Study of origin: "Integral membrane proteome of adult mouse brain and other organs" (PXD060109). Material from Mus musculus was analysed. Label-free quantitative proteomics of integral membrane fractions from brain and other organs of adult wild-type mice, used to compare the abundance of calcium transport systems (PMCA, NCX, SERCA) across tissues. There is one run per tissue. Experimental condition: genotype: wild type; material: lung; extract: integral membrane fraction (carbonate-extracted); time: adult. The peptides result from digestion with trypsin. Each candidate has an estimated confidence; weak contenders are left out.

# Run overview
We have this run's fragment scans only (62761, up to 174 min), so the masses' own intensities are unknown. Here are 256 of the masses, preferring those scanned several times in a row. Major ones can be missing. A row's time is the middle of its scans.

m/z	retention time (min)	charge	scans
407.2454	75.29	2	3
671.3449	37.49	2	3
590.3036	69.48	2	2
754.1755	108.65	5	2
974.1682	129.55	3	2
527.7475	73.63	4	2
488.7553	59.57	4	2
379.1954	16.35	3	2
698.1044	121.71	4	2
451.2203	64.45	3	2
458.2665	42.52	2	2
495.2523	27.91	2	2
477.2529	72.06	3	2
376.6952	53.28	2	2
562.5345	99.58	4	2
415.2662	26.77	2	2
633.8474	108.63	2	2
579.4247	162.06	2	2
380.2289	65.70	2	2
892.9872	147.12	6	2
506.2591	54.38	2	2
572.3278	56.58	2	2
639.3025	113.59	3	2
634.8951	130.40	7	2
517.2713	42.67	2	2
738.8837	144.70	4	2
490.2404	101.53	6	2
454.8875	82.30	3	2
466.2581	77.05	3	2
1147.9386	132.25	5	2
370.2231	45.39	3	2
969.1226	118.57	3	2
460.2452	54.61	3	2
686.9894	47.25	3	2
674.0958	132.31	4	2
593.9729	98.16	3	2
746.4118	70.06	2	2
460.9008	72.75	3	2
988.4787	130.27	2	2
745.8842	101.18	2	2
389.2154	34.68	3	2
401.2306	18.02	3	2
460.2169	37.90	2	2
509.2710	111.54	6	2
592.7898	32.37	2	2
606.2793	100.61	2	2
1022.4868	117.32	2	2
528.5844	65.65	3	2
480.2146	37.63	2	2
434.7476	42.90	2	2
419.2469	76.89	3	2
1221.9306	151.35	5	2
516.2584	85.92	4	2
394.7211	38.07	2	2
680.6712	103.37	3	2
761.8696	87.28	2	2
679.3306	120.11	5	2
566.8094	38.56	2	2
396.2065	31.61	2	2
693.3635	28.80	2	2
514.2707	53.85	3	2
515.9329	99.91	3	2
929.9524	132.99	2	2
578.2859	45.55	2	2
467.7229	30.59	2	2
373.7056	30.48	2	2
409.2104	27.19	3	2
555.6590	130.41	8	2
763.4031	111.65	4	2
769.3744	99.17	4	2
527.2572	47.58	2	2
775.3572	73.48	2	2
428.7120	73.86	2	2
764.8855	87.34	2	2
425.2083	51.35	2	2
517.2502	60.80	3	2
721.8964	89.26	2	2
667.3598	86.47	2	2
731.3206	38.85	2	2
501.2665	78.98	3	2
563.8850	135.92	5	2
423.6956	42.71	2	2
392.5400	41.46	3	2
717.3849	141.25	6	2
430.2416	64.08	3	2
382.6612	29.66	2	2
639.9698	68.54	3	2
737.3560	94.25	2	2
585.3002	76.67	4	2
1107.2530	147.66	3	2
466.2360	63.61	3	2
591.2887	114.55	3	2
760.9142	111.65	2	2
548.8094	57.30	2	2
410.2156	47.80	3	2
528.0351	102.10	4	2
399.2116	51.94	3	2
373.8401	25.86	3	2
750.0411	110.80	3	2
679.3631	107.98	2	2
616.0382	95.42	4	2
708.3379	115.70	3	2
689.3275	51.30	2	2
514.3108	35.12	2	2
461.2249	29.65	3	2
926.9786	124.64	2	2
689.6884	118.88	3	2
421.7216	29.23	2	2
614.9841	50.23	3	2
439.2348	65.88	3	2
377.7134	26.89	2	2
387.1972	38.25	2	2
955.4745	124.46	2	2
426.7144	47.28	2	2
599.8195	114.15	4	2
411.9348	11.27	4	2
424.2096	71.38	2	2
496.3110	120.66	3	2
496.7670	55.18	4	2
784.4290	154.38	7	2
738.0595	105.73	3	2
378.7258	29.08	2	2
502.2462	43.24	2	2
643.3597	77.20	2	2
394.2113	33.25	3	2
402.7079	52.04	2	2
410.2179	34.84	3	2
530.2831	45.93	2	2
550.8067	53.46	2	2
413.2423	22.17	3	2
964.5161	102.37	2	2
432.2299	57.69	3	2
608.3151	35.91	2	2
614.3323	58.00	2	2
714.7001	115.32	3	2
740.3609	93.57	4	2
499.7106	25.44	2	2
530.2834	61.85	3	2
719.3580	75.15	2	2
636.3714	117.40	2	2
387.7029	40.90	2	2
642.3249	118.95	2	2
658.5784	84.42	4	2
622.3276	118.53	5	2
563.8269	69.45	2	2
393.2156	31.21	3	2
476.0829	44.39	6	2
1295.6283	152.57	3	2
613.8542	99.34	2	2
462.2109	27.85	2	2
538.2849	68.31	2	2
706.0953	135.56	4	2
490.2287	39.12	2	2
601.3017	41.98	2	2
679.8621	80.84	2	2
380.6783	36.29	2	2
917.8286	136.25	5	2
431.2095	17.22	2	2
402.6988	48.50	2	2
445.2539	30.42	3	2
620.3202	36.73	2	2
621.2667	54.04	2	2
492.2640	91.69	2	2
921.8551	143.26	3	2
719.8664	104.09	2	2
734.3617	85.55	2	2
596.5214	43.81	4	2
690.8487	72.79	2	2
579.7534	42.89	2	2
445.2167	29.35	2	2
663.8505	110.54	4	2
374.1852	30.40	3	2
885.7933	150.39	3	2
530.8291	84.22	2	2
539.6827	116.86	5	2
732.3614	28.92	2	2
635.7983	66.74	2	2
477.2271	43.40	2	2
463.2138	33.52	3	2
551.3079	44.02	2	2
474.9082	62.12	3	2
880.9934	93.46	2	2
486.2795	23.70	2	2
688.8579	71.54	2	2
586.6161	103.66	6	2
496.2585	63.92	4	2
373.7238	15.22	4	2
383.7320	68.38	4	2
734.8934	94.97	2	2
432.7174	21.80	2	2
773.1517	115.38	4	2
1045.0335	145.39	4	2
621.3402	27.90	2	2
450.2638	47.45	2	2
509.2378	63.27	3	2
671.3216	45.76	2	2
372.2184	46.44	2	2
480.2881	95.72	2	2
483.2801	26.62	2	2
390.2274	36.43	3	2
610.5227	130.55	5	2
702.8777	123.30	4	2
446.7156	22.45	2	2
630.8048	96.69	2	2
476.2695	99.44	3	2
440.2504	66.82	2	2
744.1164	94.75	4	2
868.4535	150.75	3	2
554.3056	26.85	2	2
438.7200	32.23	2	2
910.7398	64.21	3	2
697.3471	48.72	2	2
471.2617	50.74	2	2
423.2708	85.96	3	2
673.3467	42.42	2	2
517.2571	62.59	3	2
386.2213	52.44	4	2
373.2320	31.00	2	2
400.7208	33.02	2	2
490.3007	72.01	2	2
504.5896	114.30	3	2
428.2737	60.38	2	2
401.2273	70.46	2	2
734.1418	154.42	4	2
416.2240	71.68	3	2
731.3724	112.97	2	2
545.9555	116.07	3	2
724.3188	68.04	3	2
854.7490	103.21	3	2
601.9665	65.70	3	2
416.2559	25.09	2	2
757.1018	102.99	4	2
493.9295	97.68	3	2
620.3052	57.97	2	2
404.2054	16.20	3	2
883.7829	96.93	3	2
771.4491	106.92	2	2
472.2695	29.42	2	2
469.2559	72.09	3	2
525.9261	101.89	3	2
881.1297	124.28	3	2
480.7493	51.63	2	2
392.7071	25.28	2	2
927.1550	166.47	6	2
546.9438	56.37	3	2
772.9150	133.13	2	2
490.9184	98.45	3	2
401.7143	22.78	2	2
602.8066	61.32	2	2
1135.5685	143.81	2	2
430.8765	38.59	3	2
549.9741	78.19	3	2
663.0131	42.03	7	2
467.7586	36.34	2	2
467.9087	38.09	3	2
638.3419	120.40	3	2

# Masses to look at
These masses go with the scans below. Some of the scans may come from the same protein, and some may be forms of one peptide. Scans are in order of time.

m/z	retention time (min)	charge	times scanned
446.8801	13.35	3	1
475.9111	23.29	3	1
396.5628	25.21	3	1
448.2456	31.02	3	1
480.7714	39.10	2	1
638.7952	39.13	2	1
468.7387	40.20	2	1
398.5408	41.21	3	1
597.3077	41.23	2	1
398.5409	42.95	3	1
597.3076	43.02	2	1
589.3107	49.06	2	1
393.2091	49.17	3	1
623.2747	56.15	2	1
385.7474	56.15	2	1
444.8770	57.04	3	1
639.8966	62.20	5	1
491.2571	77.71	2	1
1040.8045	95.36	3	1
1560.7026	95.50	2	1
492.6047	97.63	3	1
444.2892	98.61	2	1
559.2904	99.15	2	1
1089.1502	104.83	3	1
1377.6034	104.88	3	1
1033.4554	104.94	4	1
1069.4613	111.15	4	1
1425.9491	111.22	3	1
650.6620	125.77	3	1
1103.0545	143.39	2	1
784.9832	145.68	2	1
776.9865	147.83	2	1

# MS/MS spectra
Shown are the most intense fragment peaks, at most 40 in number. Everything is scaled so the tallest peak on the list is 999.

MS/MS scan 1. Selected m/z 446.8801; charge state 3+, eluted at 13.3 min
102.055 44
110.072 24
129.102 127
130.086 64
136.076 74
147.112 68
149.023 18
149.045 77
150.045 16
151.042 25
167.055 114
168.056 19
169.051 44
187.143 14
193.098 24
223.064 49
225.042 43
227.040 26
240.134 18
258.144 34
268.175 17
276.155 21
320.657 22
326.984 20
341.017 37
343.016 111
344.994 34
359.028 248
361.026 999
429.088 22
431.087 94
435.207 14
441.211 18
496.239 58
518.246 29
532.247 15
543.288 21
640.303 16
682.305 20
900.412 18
Labelled peaks: imm(E) (102.055), y1-H2O (129.102), y1-NH3 (130.086), imm(Y) (136.076), y1 (147.112), y2-H2O (258.144), b2-NH3 (268.175), y2 (276.155), b5-NH3 2+ (320.657), y4 (496.239), b9 2+ (532.247), b4 (543.288), b5-NH3 (640.303), y6 (682.305), b8 (900.412)
Best match: KREENGEGYEK
Est. probability: 99%

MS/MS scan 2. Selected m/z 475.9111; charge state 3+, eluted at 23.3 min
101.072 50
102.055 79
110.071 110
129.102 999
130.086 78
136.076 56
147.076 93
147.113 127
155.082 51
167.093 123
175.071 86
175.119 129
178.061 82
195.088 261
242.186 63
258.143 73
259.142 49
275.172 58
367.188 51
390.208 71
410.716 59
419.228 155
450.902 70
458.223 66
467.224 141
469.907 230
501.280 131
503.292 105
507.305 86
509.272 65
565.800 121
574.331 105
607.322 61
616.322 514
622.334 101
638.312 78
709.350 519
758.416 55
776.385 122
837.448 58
Labelled peaks: imm(Q) (101.072), imm(E) (102.055), imm(H) (110.071), a2 (167.093), y1 (175.119), b2 (195.088), precursor-H2O 3+ (469.907), y9 2+ (501.280), y10 2+ (565.800), y5 (574.331), y11-H2O 2+ (607.322), y11 2+ (616.322), y7 (758.416)
Best match: GHTESRPSSLAQR
Est. probability: 99%

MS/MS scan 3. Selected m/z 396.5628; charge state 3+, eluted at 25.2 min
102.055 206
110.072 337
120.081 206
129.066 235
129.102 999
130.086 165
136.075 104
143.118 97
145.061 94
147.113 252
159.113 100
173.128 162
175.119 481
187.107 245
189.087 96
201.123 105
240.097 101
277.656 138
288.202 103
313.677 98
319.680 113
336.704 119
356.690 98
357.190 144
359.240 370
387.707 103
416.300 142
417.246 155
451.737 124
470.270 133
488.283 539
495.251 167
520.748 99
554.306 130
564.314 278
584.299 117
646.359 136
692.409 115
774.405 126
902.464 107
Labelled peaks: imm(E) (102.055), b2 2+ (129.102), y1 (175.119), y2 (288.202), y3 (359.240), y4-H2O (470.270), y4 (488.283), b5-NH3 (584.299)
Best match: KKTENVEALR
Est. probability: 99%

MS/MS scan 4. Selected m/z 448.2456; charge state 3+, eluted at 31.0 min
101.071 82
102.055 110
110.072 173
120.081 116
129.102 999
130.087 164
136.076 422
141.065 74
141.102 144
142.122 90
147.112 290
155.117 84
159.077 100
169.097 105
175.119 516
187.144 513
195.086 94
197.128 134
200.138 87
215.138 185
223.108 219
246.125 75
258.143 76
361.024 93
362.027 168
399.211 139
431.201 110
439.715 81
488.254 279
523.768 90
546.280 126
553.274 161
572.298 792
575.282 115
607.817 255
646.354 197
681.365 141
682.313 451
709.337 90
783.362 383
Labelled peaks: imm(E) (102.055), imm(F) (120.081), y1 (175.119), b2 (200.138), y8 2+ (488.254), y9 2+ (523.768), y10 2+ (572.298), y5 (575.282), y11 2+ (607.817)
Best match: KAPAPFRPSSER
Est. probability: 98%

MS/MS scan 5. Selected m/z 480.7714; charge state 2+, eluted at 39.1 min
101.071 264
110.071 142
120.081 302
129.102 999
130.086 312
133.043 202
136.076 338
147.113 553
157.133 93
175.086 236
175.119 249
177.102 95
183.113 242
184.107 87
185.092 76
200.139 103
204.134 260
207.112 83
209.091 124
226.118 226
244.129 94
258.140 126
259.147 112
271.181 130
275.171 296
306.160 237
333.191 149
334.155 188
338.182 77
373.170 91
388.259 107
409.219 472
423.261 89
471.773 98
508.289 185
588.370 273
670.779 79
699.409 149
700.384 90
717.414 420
Labelled peaks: y1-H2O (129.102), y1-NH3 (130.086), y1 (147.113), y2 (204.134), b2-H2O (226.118), b2 (244.129), y3 (275.171), b3 (373.170), y4 (388.259), y8 2+ (423.261), precursor-H2O 2+ (471.773), y6 (588.370), y7-H2O (699.409), y7-NH3 (700.384), y7 (717.414)
Best match: DKESLLAGK
Est. probability: 99%

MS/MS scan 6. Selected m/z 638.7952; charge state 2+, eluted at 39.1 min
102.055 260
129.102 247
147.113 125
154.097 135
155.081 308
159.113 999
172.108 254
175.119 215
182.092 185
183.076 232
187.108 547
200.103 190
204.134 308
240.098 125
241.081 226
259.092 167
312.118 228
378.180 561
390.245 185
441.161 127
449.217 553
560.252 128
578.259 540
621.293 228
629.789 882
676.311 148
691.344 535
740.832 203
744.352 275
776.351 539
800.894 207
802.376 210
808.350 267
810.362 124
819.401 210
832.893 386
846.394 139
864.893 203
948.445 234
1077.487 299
Labelled peaks: imm(E) (102.055), y1-H2O (129.102), y1 (147.113), a2 (172.108), b2-H2O (182.092), b2-NH3 (183.076), y2-NH3 (187.108), b2 (200.103), y2 (204.134), int(EE-H2O) (241.081), int(EE) (259.092), b3-NH3 (312.118), y3 (378.180), b4-NH3 (441.161), y4 (449.217), y5-H2O (560.252), y5 (578.259), precursor-H2O 2+ (629.789), y6 (691.344), y7-NH3 (802.376), b7-H2O (810.362), y7 (819.401), y8 (948.445), y9 (1077.487)
Best match: QAEEQLEAC(pam)GK
Est. probability: 90%

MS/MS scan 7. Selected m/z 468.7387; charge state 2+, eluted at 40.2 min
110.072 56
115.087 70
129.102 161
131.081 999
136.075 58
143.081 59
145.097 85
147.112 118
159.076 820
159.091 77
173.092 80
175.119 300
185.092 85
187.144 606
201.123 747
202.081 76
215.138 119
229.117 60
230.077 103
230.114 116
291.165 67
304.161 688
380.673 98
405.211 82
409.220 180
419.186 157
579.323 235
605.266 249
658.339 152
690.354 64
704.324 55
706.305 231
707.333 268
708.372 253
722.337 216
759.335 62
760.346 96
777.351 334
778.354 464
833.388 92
Labelled peaks: y1-H2O (129.102), y1 (147.112), a2 (187.144), y2-NH3 (201.123), b2 (215.138), y6-CH4SO (658.339), y6-H2O (704.324), y6 (722.337)
Best match: TLEM(ox)EVAK
Est. probability: 90%

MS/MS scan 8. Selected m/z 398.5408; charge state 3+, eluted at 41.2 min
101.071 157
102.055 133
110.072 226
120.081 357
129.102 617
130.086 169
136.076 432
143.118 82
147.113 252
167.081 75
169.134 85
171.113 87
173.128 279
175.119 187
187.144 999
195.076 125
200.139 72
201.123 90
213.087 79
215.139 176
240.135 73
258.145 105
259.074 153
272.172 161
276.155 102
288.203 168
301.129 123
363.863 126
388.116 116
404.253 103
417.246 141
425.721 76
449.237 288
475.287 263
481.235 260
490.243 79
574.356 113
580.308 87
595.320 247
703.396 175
Labelled peaks: imm(E) (102.055), y1-H2O (129.102), y1-NH3 (130.086), y1 (147.113), a2 (187.144), b2 (215.139), y2-H2O (258.145), y2 (276.155), y3 (404.253), y7 2+ (425.721), y4 (475.287), y8-H2O 2+ (481.235), y8 2+ (490.243), y5 (574.356), y6 (703.396)
Best match: TLEM(ox)EVAKEK
Est. probability: 99%

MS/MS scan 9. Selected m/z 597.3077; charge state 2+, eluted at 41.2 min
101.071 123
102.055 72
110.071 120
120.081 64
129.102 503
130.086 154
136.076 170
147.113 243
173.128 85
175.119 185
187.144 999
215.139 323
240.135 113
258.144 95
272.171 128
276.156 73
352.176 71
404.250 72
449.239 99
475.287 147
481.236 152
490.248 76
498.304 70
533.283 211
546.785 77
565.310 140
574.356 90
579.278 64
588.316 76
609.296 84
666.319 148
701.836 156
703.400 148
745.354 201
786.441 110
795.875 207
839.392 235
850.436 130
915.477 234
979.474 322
The same neutral mass as scan 8, in a different charge state and at about the same time. Shared peaks include scan 8's b2, y1, y2, y3, y4, y5 and y6.
Labelled peaks: imm(E) (102.055), y1-H2O (129.102), y1-NH3 (130.086), y1 (147.113), a2 (187.144), b2 (215.139), y2-H2O (258.144), y2 (276.156), y3 (404.250), y4 (475.287), y8-H2O 2+ (481.236), y9 2+ (546.785), precursor-CH4SO 2+ (565.310), y5 (574.356), y6 (703.400), y7-CH4SO (786.441), y7 (850.436), y8-CH4SO (915.477), y8 (979.474)
Best match: TLEM(ox)EVAKEK
Est. probability: 99%

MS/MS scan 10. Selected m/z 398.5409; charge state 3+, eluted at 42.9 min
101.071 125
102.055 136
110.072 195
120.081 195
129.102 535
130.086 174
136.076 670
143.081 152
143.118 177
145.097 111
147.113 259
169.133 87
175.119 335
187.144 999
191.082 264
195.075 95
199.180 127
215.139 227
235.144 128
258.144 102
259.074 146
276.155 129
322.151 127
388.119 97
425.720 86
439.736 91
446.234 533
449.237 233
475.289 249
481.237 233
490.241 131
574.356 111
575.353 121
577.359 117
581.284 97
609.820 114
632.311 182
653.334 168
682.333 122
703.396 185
The same neutral mass as scan 9, at another charge, but 2 min later. Shared peaks include that scan's b2, y1, y2, y4, y5 and y6.
Labelled peaks: imm(E) (102.055), y1-H2O (129.102), y1-NH3 (130.086), y1 (147.113), a2 (187.144), b2 (215.139), y2-H2O (258.144), y2 (276.155), y7 2+ (425.720), y4 (475.289), y8-H2O 2+ (481.237), y8 2+ (490.241), y5 (574.356), y6 (703.396)
Best match: TLEM(ox)EVAKEK
Est. probability: 99%

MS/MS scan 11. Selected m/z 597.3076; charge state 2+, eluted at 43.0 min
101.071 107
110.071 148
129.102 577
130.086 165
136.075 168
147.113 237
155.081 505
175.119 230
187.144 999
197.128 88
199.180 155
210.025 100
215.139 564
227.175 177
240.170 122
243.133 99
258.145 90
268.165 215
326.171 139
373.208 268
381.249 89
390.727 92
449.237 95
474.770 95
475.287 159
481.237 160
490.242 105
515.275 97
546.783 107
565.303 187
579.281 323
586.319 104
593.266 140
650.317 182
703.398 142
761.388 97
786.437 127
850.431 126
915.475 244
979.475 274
The same neutral mass as scan 8, at another charge, but 2 min later. Recurring here: that scan's b2, y1, y4, y6 and y8 2+.
Labelled peaks: y1-H2O (129.102), y1-NH3 (130.086), y1 (147.113), a2 (187.144), b2-H2O (197.128), b2 (215.139), int(LE) (243.133), y2-H2O (258.145), b3-H2O (326.171), y4 (475.287), y8-H2O 2+ (481.237), y8 2+ (490.242), y9 2+ (546.783), precursor-CH4SO 2+ (565.303), y6 (703.398), y7-CH4SO (786.437), y7 (850.431), y8-CH4SO (915.475), y8 (979.475)
Best match: TLEM(ox)EVAKEK
Est. probability: 99%

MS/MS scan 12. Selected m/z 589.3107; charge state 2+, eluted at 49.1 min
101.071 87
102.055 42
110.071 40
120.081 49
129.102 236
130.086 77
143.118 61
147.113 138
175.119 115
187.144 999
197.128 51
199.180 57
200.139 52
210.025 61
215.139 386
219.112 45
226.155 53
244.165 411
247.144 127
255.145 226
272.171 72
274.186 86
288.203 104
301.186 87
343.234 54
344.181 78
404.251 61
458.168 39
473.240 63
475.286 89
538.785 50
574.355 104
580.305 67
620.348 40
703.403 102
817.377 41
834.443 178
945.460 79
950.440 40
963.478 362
Relative to scan 8, the neutral mass is about 15.99 Da lighter. The peaks in common include scan 8's b2, y1, y3, y4, y5 and y6.
Labelled peaks: imm(E) (102.055), y1-H2O (129.102), y1-NH3 (130.086), y1 (147.113), a2 (187.144), b2-H2O (197.128), int(AK) (200.139), b2 (215.139), b3 (344.181), y3 (404.251), y8-H2O 2+ (473.240), y4 (475.286), y9 2+ (538.785), y5 (574.355), precursor-H2O 2+ (580.305), y6 (703.403), y7 (834.443), y8-H2O (945.460), y8 (963.478)
Best match: TLEMEVAKEK
Est. probability: 99%

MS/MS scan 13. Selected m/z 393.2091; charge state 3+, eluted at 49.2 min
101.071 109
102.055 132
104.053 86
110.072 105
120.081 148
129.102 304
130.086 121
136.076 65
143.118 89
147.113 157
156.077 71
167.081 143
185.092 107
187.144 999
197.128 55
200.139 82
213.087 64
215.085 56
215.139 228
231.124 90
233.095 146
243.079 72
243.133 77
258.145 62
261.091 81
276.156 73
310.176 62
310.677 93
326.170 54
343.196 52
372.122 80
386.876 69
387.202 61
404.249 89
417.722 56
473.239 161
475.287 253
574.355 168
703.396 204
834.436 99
Same neutral mass as scan 12, at another charge and at about the same time. Shared peaks include scan 12's b2, y1, y3, y4, y5, y6 and y7.
Labelled peaks: imm(E) (102.055), imm(M) (104.053), y1-H2O (129.102), y1-NH3 (130.086), y1 (147.113), a2 (187.144), b2-H2O (197.128), int(AK) (200.139), b2 (215.139), int(EM-CO) (233.095), int(EM-H2O) (243.079), int(LE) (243.133), y2-H2O (258.145), int(EM) (261.091), y2 (276.156), b3-H2O (326.170), y6-H2O 2+ (343.196), precursor-H2O 3+ (387.202), y3 (404.249), y7 2+ (417.722), y8-H2O 2+ (473.239), y4 (475.287), y5 (574.355), y6 (703.396), y7 (834.436)
Best match: TLEMEVAKEK
Est. probability: 99%

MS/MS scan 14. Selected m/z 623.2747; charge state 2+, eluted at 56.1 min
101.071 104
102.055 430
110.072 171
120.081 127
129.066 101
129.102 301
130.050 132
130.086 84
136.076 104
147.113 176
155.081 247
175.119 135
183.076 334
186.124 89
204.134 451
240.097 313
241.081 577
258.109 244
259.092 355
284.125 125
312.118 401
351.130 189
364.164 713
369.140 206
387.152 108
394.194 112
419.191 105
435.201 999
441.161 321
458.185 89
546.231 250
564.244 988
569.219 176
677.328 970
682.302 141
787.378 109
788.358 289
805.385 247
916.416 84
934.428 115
Labelled peaks: imm(Q) (101.071), imm(E) (102.055), y1-H2O (129.102), y1-NH3 (130.086), y1 (147.113), a2 (155.081), b2 (183.076), y2-H2O (186.124), y2 (204.134), int(EQ-H2O) (240.097), int(EE-H2O) (241.081), int(EQ) (258.109), int(EE) (259.092), a3 (284.125), b3 (312.118), y3 (364.164), int(EEQ-H2O) (369.140), int(EEQ) (387.152), y7-H2O 2+ (394.194), y4 (435.201), b4 (441.161), int(AEEQ) (458.185), y5-H2O (546.231), y5 (564.244), b5 (569.219), y6 (677.328), b6 (682.302), y7-H2O (787.378), y7-NH3 (788.358), y7 (805.385), y8-H2O (916.416), y8 (934.428)
Best match: (pyro)-QAEEQLEAC(cam)GK
Est. probability: 99%

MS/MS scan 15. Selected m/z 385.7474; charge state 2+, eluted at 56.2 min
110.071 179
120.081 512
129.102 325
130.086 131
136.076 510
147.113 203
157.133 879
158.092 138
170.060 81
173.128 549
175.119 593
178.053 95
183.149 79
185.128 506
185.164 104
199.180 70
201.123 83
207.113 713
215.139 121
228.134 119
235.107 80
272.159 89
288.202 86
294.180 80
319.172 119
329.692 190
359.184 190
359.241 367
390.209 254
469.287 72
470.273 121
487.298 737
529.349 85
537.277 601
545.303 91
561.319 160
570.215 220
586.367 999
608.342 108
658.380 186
Labelled peaks: a2 (157.133), y1-NH3 (158.092), y1 (175.119), b2 (185.128), int(VQ) (228.134), y2 (288.202), y3 (359.241), y4-H2O (469.287), y4-NH3 (470.273), y4 (487.298), y5 (586.367)
Best match: ALVQALR
Est. probability: 99%

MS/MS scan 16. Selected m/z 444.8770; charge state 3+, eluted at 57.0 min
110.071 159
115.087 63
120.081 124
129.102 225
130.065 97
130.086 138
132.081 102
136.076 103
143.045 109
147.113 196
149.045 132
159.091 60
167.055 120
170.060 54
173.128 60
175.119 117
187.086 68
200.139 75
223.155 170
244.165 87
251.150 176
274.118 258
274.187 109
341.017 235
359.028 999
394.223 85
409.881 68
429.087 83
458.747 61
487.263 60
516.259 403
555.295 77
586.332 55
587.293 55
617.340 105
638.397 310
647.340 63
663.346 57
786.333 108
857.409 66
Labelled peaks: y1-H2O (129.102), y1-NH3 (130.086), y1 (147.113), imm(W) (159.091), a2 (274.118), y7 2+ (394.223), y8 2+ (458.747), y9 2+ (516.259)
Best match: DWDEVRGDNVK
Est. probability: 90%

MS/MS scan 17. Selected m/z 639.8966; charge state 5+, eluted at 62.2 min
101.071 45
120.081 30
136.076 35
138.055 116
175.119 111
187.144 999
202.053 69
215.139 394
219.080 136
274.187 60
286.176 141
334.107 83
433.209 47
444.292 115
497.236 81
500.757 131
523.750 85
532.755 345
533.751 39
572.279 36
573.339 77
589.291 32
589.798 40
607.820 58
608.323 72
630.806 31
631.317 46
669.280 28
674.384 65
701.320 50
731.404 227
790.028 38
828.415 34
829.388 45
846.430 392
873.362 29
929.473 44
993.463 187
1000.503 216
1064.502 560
Labelled peaks: imm(Q) (101.071), imm(F) (120.081), imm(Y) (136.076), y1 (175.119), b6 (572.279), y5 (669.280), b7 (701.320), b8 (829.388), y7 (873.362)
Best match: TGRGEAEQPGGGGHGPAPQHTETLGFYESDR
Est. probability: 60%
Other candidates: something unlisted (confidence 40%)

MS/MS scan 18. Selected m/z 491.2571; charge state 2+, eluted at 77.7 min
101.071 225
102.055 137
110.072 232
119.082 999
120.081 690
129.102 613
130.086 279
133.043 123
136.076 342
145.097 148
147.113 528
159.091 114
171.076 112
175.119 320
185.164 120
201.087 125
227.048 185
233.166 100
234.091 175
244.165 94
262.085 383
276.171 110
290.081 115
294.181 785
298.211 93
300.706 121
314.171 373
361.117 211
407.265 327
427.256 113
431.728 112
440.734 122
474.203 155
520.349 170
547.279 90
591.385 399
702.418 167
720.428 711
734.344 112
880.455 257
Labelled peaks: imm(E) (102.055), imm(F) (120.081), y1-H2O (129.102), y1-NH3 (130.086), imm(C(cam)) (133.043), y1 (147.113), int(EA) (201.087), a2 (234.091), b2 (262.085), y2-H2O (276.171), int(C(cam)E) (290.081), y2 (294.181), int(ALL) (298.211), int(EAL) (314.171), int(C(cam)EA) (361.117), y3 (407.265), int(EALL) (427.256), y7-H2O 2+ (431.728), y7 2+ (440.734), int(C(cam)EAL) (474.203), y4 (520.349), y5 (591.385), y6-H2O (702.418), y6 (720.428), y7 (880.455)
Best match: TC(cam)EALLFK
Est. probability: 99%

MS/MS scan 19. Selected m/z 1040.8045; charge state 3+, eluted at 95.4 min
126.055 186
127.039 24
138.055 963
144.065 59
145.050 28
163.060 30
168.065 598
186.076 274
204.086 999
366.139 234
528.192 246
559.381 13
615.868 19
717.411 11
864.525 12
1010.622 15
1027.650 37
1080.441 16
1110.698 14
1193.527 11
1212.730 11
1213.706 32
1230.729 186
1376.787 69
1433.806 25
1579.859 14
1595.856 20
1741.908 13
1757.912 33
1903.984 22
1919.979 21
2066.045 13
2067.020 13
Labelled peaks: -
Best match: unassigned

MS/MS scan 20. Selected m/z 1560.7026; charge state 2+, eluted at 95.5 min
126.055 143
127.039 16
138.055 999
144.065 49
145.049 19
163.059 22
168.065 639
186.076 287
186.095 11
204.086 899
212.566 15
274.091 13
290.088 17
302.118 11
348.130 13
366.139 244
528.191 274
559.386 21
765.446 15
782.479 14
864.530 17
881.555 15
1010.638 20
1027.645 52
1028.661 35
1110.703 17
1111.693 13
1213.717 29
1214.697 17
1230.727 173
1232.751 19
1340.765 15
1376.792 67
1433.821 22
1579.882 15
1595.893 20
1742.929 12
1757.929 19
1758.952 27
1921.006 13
Labelled peaks: HexNAc fragment (138.055), HexNAc fragment (144.065), HexNAc-2H2O (168.065), HexNAc-H2O (186.076), HexNAc (204.086), HexHexNAc (366.139), Hex2HexNAc (528.191), y5 (559.386), b7-NH3 (765.446), b7 (782.479), b8-NH3 (864.530), b8 (881.555), Y0 (1027.645), Y1 (1230.727), Y1+Fuc (1376.792), Y2 (1433.821), Y2+Fuc (1579.882), Y3 (1595.893), Y4 (1757.929)
Best match: QLN(HexNAc4Hex7Fuc1)ISLLVK
Est. probability: 90%

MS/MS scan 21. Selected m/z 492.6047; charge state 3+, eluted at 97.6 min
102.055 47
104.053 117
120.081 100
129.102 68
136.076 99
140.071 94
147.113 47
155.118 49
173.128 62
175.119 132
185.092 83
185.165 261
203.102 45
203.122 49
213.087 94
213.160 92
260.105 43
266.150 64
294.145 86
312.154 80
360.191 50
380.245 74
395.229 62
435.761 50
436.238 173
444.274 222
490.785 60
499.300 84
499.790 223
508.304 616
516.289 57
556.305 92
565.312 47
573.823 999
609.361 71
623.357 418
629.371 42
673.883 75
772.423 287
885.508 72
Labelled peaks: a1 (102.055), imm(M) (104.053), y1 (175.119), a2 (203.102), b2-H2O (213.087), int(MQ) (260.105), b3-H2O (312.154), y6 2+ (380.245), y7-NH3 2+ (435.761), y7 2+ (444.274), y8-H2O 2+ (499.300), y8-NH3 2+ (499.790), y8 2+ (508.304), y4-NH3 (516.289), y9-NH3 2+ (565.312), y9 2+ (573.823), y10 2+ (623.357), y5-NH3 (629.371), y11 2+ (673.883)
Best match: ETVMQQLLTTRR
Est. probability: 99%
Probably mixed in: VLYTLFTK, 2+, precursor 492.79. Ions: y1 (147.113), b2 (213.160), y3 (395.229), y5 (609.361), y6 (772.423), y7 (885.508)

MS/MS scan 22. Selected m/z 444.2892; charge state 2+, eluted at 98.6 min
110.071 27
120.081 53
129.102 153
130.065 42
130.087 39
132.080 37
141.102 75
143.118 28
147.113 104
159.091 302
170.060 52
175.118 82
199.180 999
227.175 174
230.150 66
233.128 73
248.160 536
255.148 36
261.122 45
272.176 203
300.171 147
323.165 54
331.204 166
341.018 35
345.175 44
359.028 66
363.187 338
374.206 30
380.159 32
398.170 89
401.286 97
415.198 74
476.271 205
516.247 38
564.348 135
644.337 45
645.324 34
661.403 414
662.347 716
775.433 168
Labelled peaks: y1 (175.118), a2 (199.180), b2 (227.175), y5 2+ (331.204), int(IPY) (374.206), y3 (401.286), y4 (564.348), y5 (661.403)
Best match: IIPYLLR
Est. probability: 50%
Other candidates: something unlisted (confidence 50%)

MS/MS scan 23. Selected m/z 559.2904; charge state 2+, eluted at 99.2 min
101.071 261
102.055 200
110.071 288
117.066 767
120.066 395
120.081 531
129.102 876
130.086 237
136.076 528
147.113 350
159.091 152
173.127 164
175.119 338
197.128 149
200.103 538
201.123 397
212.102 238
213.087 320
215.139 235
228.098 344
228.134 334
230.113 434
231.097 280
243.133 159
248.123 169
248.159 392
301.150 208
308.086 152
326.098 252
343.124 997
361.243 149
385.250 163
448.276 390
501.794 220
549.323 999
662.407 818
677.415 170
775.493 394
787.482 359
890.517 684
Labelled peaks: imm(Q) (101.071), y1-H2O (102.055), y1 (120.066), b3 (228.134), y2-H2O (230.113), y2-NH3 (231.097), y2 (248.123), y3-H2O (301.150)
Best match: GGLEELSLAQT
Est. probability: 90%

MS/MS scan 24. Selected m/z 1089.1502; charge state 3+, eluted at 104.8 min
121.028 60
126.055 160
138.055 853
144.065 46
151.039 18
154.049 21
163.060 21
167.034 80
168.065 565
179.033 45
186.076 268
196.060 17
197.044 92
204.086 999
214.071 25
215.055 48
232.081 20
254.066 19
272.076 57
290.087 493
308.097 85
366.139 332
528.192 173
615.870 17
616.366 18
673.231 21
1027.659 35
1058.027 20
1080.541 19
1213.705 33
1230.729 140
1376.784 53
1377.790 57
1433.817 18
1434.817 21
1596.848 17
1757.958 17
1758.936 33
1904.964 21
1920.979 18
Labelled peaks: -
Best match: unidentified

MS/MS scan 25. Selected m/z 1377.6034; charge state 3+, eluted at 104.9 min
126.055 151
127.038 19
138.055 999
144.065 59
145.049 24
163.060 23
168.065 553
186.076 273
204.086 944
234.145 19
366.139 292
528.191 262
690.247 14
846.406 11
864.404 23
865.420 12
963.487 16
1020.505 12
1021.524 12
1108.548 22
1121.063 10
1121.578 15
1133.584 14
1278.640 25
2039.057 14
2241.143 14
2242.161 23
Labelled peaks: -
Best match: unassigned

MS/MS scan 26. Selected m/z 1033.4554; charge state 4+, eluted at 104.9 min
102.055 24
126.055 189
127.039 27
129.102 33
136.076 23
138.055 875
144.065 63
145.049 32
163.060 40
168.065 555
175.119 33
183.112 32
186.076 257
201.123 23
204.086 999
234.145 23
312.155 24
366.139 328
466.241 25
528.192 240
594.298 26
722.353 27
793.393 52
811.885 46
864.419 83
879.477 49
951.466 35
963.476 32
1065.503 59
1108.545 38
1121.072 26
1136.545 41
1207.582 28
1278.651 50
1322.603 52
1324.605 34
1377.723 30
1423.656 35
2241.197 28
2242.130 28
Labelled peaks: -
Best match: not identified

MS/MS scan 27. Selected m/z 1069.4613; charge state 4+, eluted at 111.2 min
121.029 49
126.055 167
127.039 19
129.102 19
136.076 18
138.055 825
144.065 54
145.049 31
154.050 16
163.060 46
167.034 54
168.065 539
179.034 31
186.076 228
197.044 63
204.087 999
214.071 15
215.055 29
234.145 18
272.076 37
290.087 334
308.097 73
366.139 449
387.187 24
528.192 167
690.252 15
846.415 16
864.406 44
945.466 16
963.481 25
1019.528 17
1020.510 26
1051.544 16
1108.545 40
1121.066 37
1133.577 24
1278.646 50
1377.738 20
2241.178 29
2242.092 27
Labelled peaks: y1-H2O (129.102), imm(Y) (136.076), HexNAc fragment (138.055), HexNAc fragment (144.065), HexNAc-2H2O (168.065), HexNAc-H2O (186.076), HexNAc (204.087), y2 (234.145), NeuGc-H2O (290.087), NeuGc (308.097), HexHexNAc (366.139), b4 (387.187), Hex2HexNAc (528.192), b8-H2O (846.415), b8 (864.406), b9-H2O (945.466), b9 (963.481), Y0 2+ (1019.528), b10 (1020.510), Y1 2+ (1121.066), b11 (1133.577)
Best match: ADSLYSQVVGLSASQAN(HexNAc4Hex5NeuGc2)LSK
Est. probability: 90%

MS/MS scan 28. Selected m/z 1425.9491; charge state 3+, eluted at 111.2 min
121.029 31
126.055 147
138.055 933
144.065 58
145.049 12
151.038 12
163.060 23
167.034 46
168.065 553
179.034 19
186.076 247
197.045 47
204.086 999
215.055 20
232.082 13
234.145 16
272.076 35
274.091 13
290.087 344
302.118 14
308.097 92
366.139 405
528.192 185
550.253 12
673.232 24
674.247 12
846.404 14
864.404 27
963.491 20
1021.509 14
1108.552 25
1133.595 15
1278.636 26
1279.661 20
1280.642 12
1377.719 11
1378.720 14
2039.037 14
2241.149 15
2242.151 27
Labelled peaks: -
Best match: not identified

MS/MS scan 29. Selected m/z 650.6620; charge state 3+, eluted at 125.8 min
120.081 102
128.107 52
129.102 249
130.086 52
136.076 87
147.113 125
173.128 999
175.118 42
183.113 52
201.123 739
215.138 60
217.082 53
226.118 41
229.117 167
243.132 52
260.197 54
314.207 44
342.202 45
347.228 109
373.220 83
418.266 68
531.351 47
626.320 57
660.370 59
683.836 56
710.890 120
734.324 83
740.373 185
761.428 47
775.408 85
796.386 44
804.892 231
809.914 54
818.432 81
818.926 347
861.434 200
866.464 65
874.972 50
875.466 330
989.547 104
Labelled peaks: imm(F) (120.081), a2 (201.123), b2 (229.117), a3 (314.207), b3 (342.202), y10 2+ (626.320), y11 2+ (683.836), y6 (734.324), y12 2+ (740.373), y13-NH3 2+ (796.386), y13 2+ (804.892), y14 2+ (861.434)
Best match: DLLEIDRFTIC(cam)GNRID
Est. probability: 90%
Probably mixed in: SIISETSNKIDTEIASLK, 3+, precursor 650.35. Ions: y1 (147.113), y2 (260.197), y3 (347.228), y4 (418.266), y5 (531.351), y9 (989.547)

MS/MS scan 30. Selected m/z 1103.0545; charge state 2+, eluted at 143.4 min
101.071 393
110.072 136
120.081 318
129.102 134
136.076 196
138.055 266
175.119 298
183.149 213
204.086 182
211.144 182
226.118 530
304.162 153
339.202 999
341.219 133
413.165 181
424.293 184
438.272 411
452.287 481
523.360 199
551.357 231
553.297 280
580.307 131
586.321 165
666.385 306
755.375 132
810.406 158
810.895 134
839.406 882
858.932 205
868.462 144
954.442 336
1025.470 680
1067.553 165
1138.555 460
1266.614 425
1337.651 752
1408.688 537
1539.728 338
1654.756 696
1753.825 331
Labelled peaks: imm(Q) (101.071), imm(Y) (136.076), y1 (175.119), a2 (183.149), b2 (211.144), int(PQ) (226.118), y2 (304.162), b3 (339.202), int(QLV) (341.219), a4 (424.293), int(PQLV) (438.272), b4 (452.287), a5 (523.360), b5 (551.357), int(PQLVD) (553.297), y4 (580.307), b6 (666.385), y7 (839.406), b8 (868.462), y8 (954.442), y9 (1025.470), b10 (1067.553), y10 (1138.555), y11 (1266.614), y12 (1337.651), y13 (1408.688), y14 (1539.728), y15 (1654.756), y16 (1753.825)
Best match: LPQLVDMAAQIADGMAYIER
Est. probability: 99%

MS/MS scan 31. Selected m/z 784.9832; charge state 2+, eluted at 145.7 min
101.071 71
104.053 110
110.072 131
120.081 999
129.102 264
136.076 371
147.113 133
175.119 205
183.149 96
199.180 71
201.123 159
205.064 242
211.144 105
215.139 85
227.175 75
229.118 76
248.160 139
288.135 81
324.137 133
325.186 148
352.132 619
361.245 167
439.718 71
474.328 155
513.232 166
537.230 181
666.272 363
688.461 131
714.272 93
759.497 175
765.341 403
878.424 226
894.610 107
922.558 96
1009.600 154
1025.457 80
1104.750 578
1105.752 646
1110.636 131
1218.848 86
Labelled peaks: imm(M) (104.053), imm(F) (120.081), y1 (175.119), b2 (205.064), b3-CH4SO (288.135), a3 (324.137), b3 (352.132), y8 (894.610), y10 (1104.750), y10 iso1 (1105.752)
Best match: M(ox)GFIPLPLAVLLIR
Est. probability: 90%

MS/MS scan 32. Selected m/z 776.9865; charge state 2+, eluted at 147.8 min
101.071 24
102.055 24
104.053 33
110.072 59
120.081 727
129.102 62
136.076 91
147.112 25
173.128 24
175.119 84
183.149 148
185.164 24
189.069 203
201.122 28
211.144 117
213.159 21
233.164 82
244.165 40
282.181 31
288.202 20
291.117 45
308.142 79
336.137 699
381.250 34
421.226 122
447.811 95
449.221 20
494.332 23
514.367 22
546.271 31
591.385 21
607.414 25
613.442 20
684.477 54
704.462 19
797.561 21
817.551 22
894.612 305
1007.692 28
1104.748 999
Relative to scan 31, the neutral mass is about 15.99 Da lighter. Recurring here: that scan's y1, y8 and y10. Shifted by that mass: that scan's b2 to 189.069, b3 to 336.137.
Labelled peaks: imm(M) (104.053), imm(F) (120.081), y1 (175.119), int(IP-CO) (183.149), int(VL-CO) (185.164), b2 (189.069), int(IP) (211.144), int(VL) (213.159), int(PLA) (282.181), y2 (288.202), a3 (308.142), b3 (336.137), int(PLAV) (381.250), a4 (421.226), y8 2+ (447.811), b4 (449.221), int(PLAVL) (494.332), y4 (514.367), b5 (546.271), int(PLPLAV) (591.385), int(PLAVLL) (607.414), y5 (613.442), y6 (684.477), y7 (797.561), y8 (894.612), y9 (1007.692), y10 (1104.748)
Best match: MGFIPLPLAVLLIR
Est. probability: 99%

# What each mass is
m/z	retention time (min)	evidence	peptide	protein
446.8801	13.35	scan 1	KREENGEGYEK	Mcf2l
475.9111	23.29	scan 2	GHTESRPSSLAQR	Tnks1bp1
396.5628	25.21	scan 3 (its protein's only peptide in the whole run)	KKTENVEALR	Abca5 (rests on one peptide)
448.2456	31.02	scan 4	KAPAPFRPSSER	Tnks1bp1
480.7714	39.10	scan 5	DKESLLAGK	Plvap
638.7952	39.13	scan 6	QAEEQLEAC(pam)GK	a variant or close relative of Plvap
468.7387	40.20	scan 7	TLEM(ox)EVAK	Plvap
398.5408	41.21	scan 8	TLEM(ox)EVAKEK	Plvap
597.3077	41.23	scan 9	TLEM(ox)EVAKEK	Plvap
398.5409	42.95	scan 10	TLEM(ox)EVAKEK	Plvap
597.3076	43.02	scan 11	TLEM(ox)EVAKEK	Plvap
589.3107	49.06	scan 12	TLEMEVAKEK	Plvap
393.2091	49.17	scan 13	TLEMEVAKEK	Plvap
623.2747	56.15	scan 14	(pyro)-QAEEQLEAC(cam)GK	a variant or close relative of Plvap
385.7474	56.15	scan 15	ALVQALR	Pnpla8
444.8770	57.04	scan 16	DWDEVRGDNVK	Yes1
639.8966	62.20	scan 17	TGRGEAEQPGGGGHGPAPQHTETLGFYESDR (uncertain)	Tapt1, if the peptide is right
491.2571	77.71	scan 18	TC(cam)EALLFK	Plvap
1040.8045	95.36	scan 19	unknown	-
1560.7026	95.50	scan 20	QLN(HexNAc4Hex7Fuc1)ISLLVK	Plvap
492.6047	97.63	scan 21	ETVMQQLLTTRR	Plvap
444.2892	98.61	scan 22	IIPYLLR (uncertain)	Pnpla8, if the peptide is right
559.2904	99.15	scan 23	GGLEELSLAQT	Clcn7
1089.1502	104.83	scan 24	unknown	-
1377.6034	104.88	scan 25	unknown	-
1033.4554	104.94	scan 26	unknown	-
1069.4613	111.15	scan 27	ADSLYSQVVGLSASQAN(HexNAc4Hex5NeuGc2)LSK	Plvap
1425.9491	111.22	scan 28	unknown	-
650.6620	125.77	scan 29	DLLEIDRFTIC(cam)GNRID	Tapt1
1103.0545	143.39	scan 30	LPQLVDMAAQIADGMAYIER	Yes1
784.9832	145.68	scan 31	M(ox)GFIPLPLAVLLIR	Tapt1
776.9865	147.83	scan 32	MGFIPLPLAVLLIR	Tapt1

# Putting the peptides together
- Scans 2 and 4: 2 peptides of 182 kDa tankyrase-1-binding protein (Tnks1bp1, P58871). These scans cover residues 144-155 and 414-426 of its 1720 residues.
- Scans 5, 6, 7, 8, 9, 10, 11, 12, 13, 14, 18, 20, 21 and 27: 8 peptides of Plasmalemma vesicle-associated protein (Plvap, Q91VC4) or of its close relatives.
- Scans 16 and 30: 2 peptides of Tyrosine-protein kinase Yes (Yes1, Q04736). These scans cover residues 198-208 and 368-387 of its 541 residues.
- Scans 29, 31 and 32: 2 peptides of Transmembrane anterior posterior transformation protein 1 (Tapt1, Q4VBD2). These scans cover residues 399-412 and 549-564 of its 564 residues. Scan 17 may belong here too.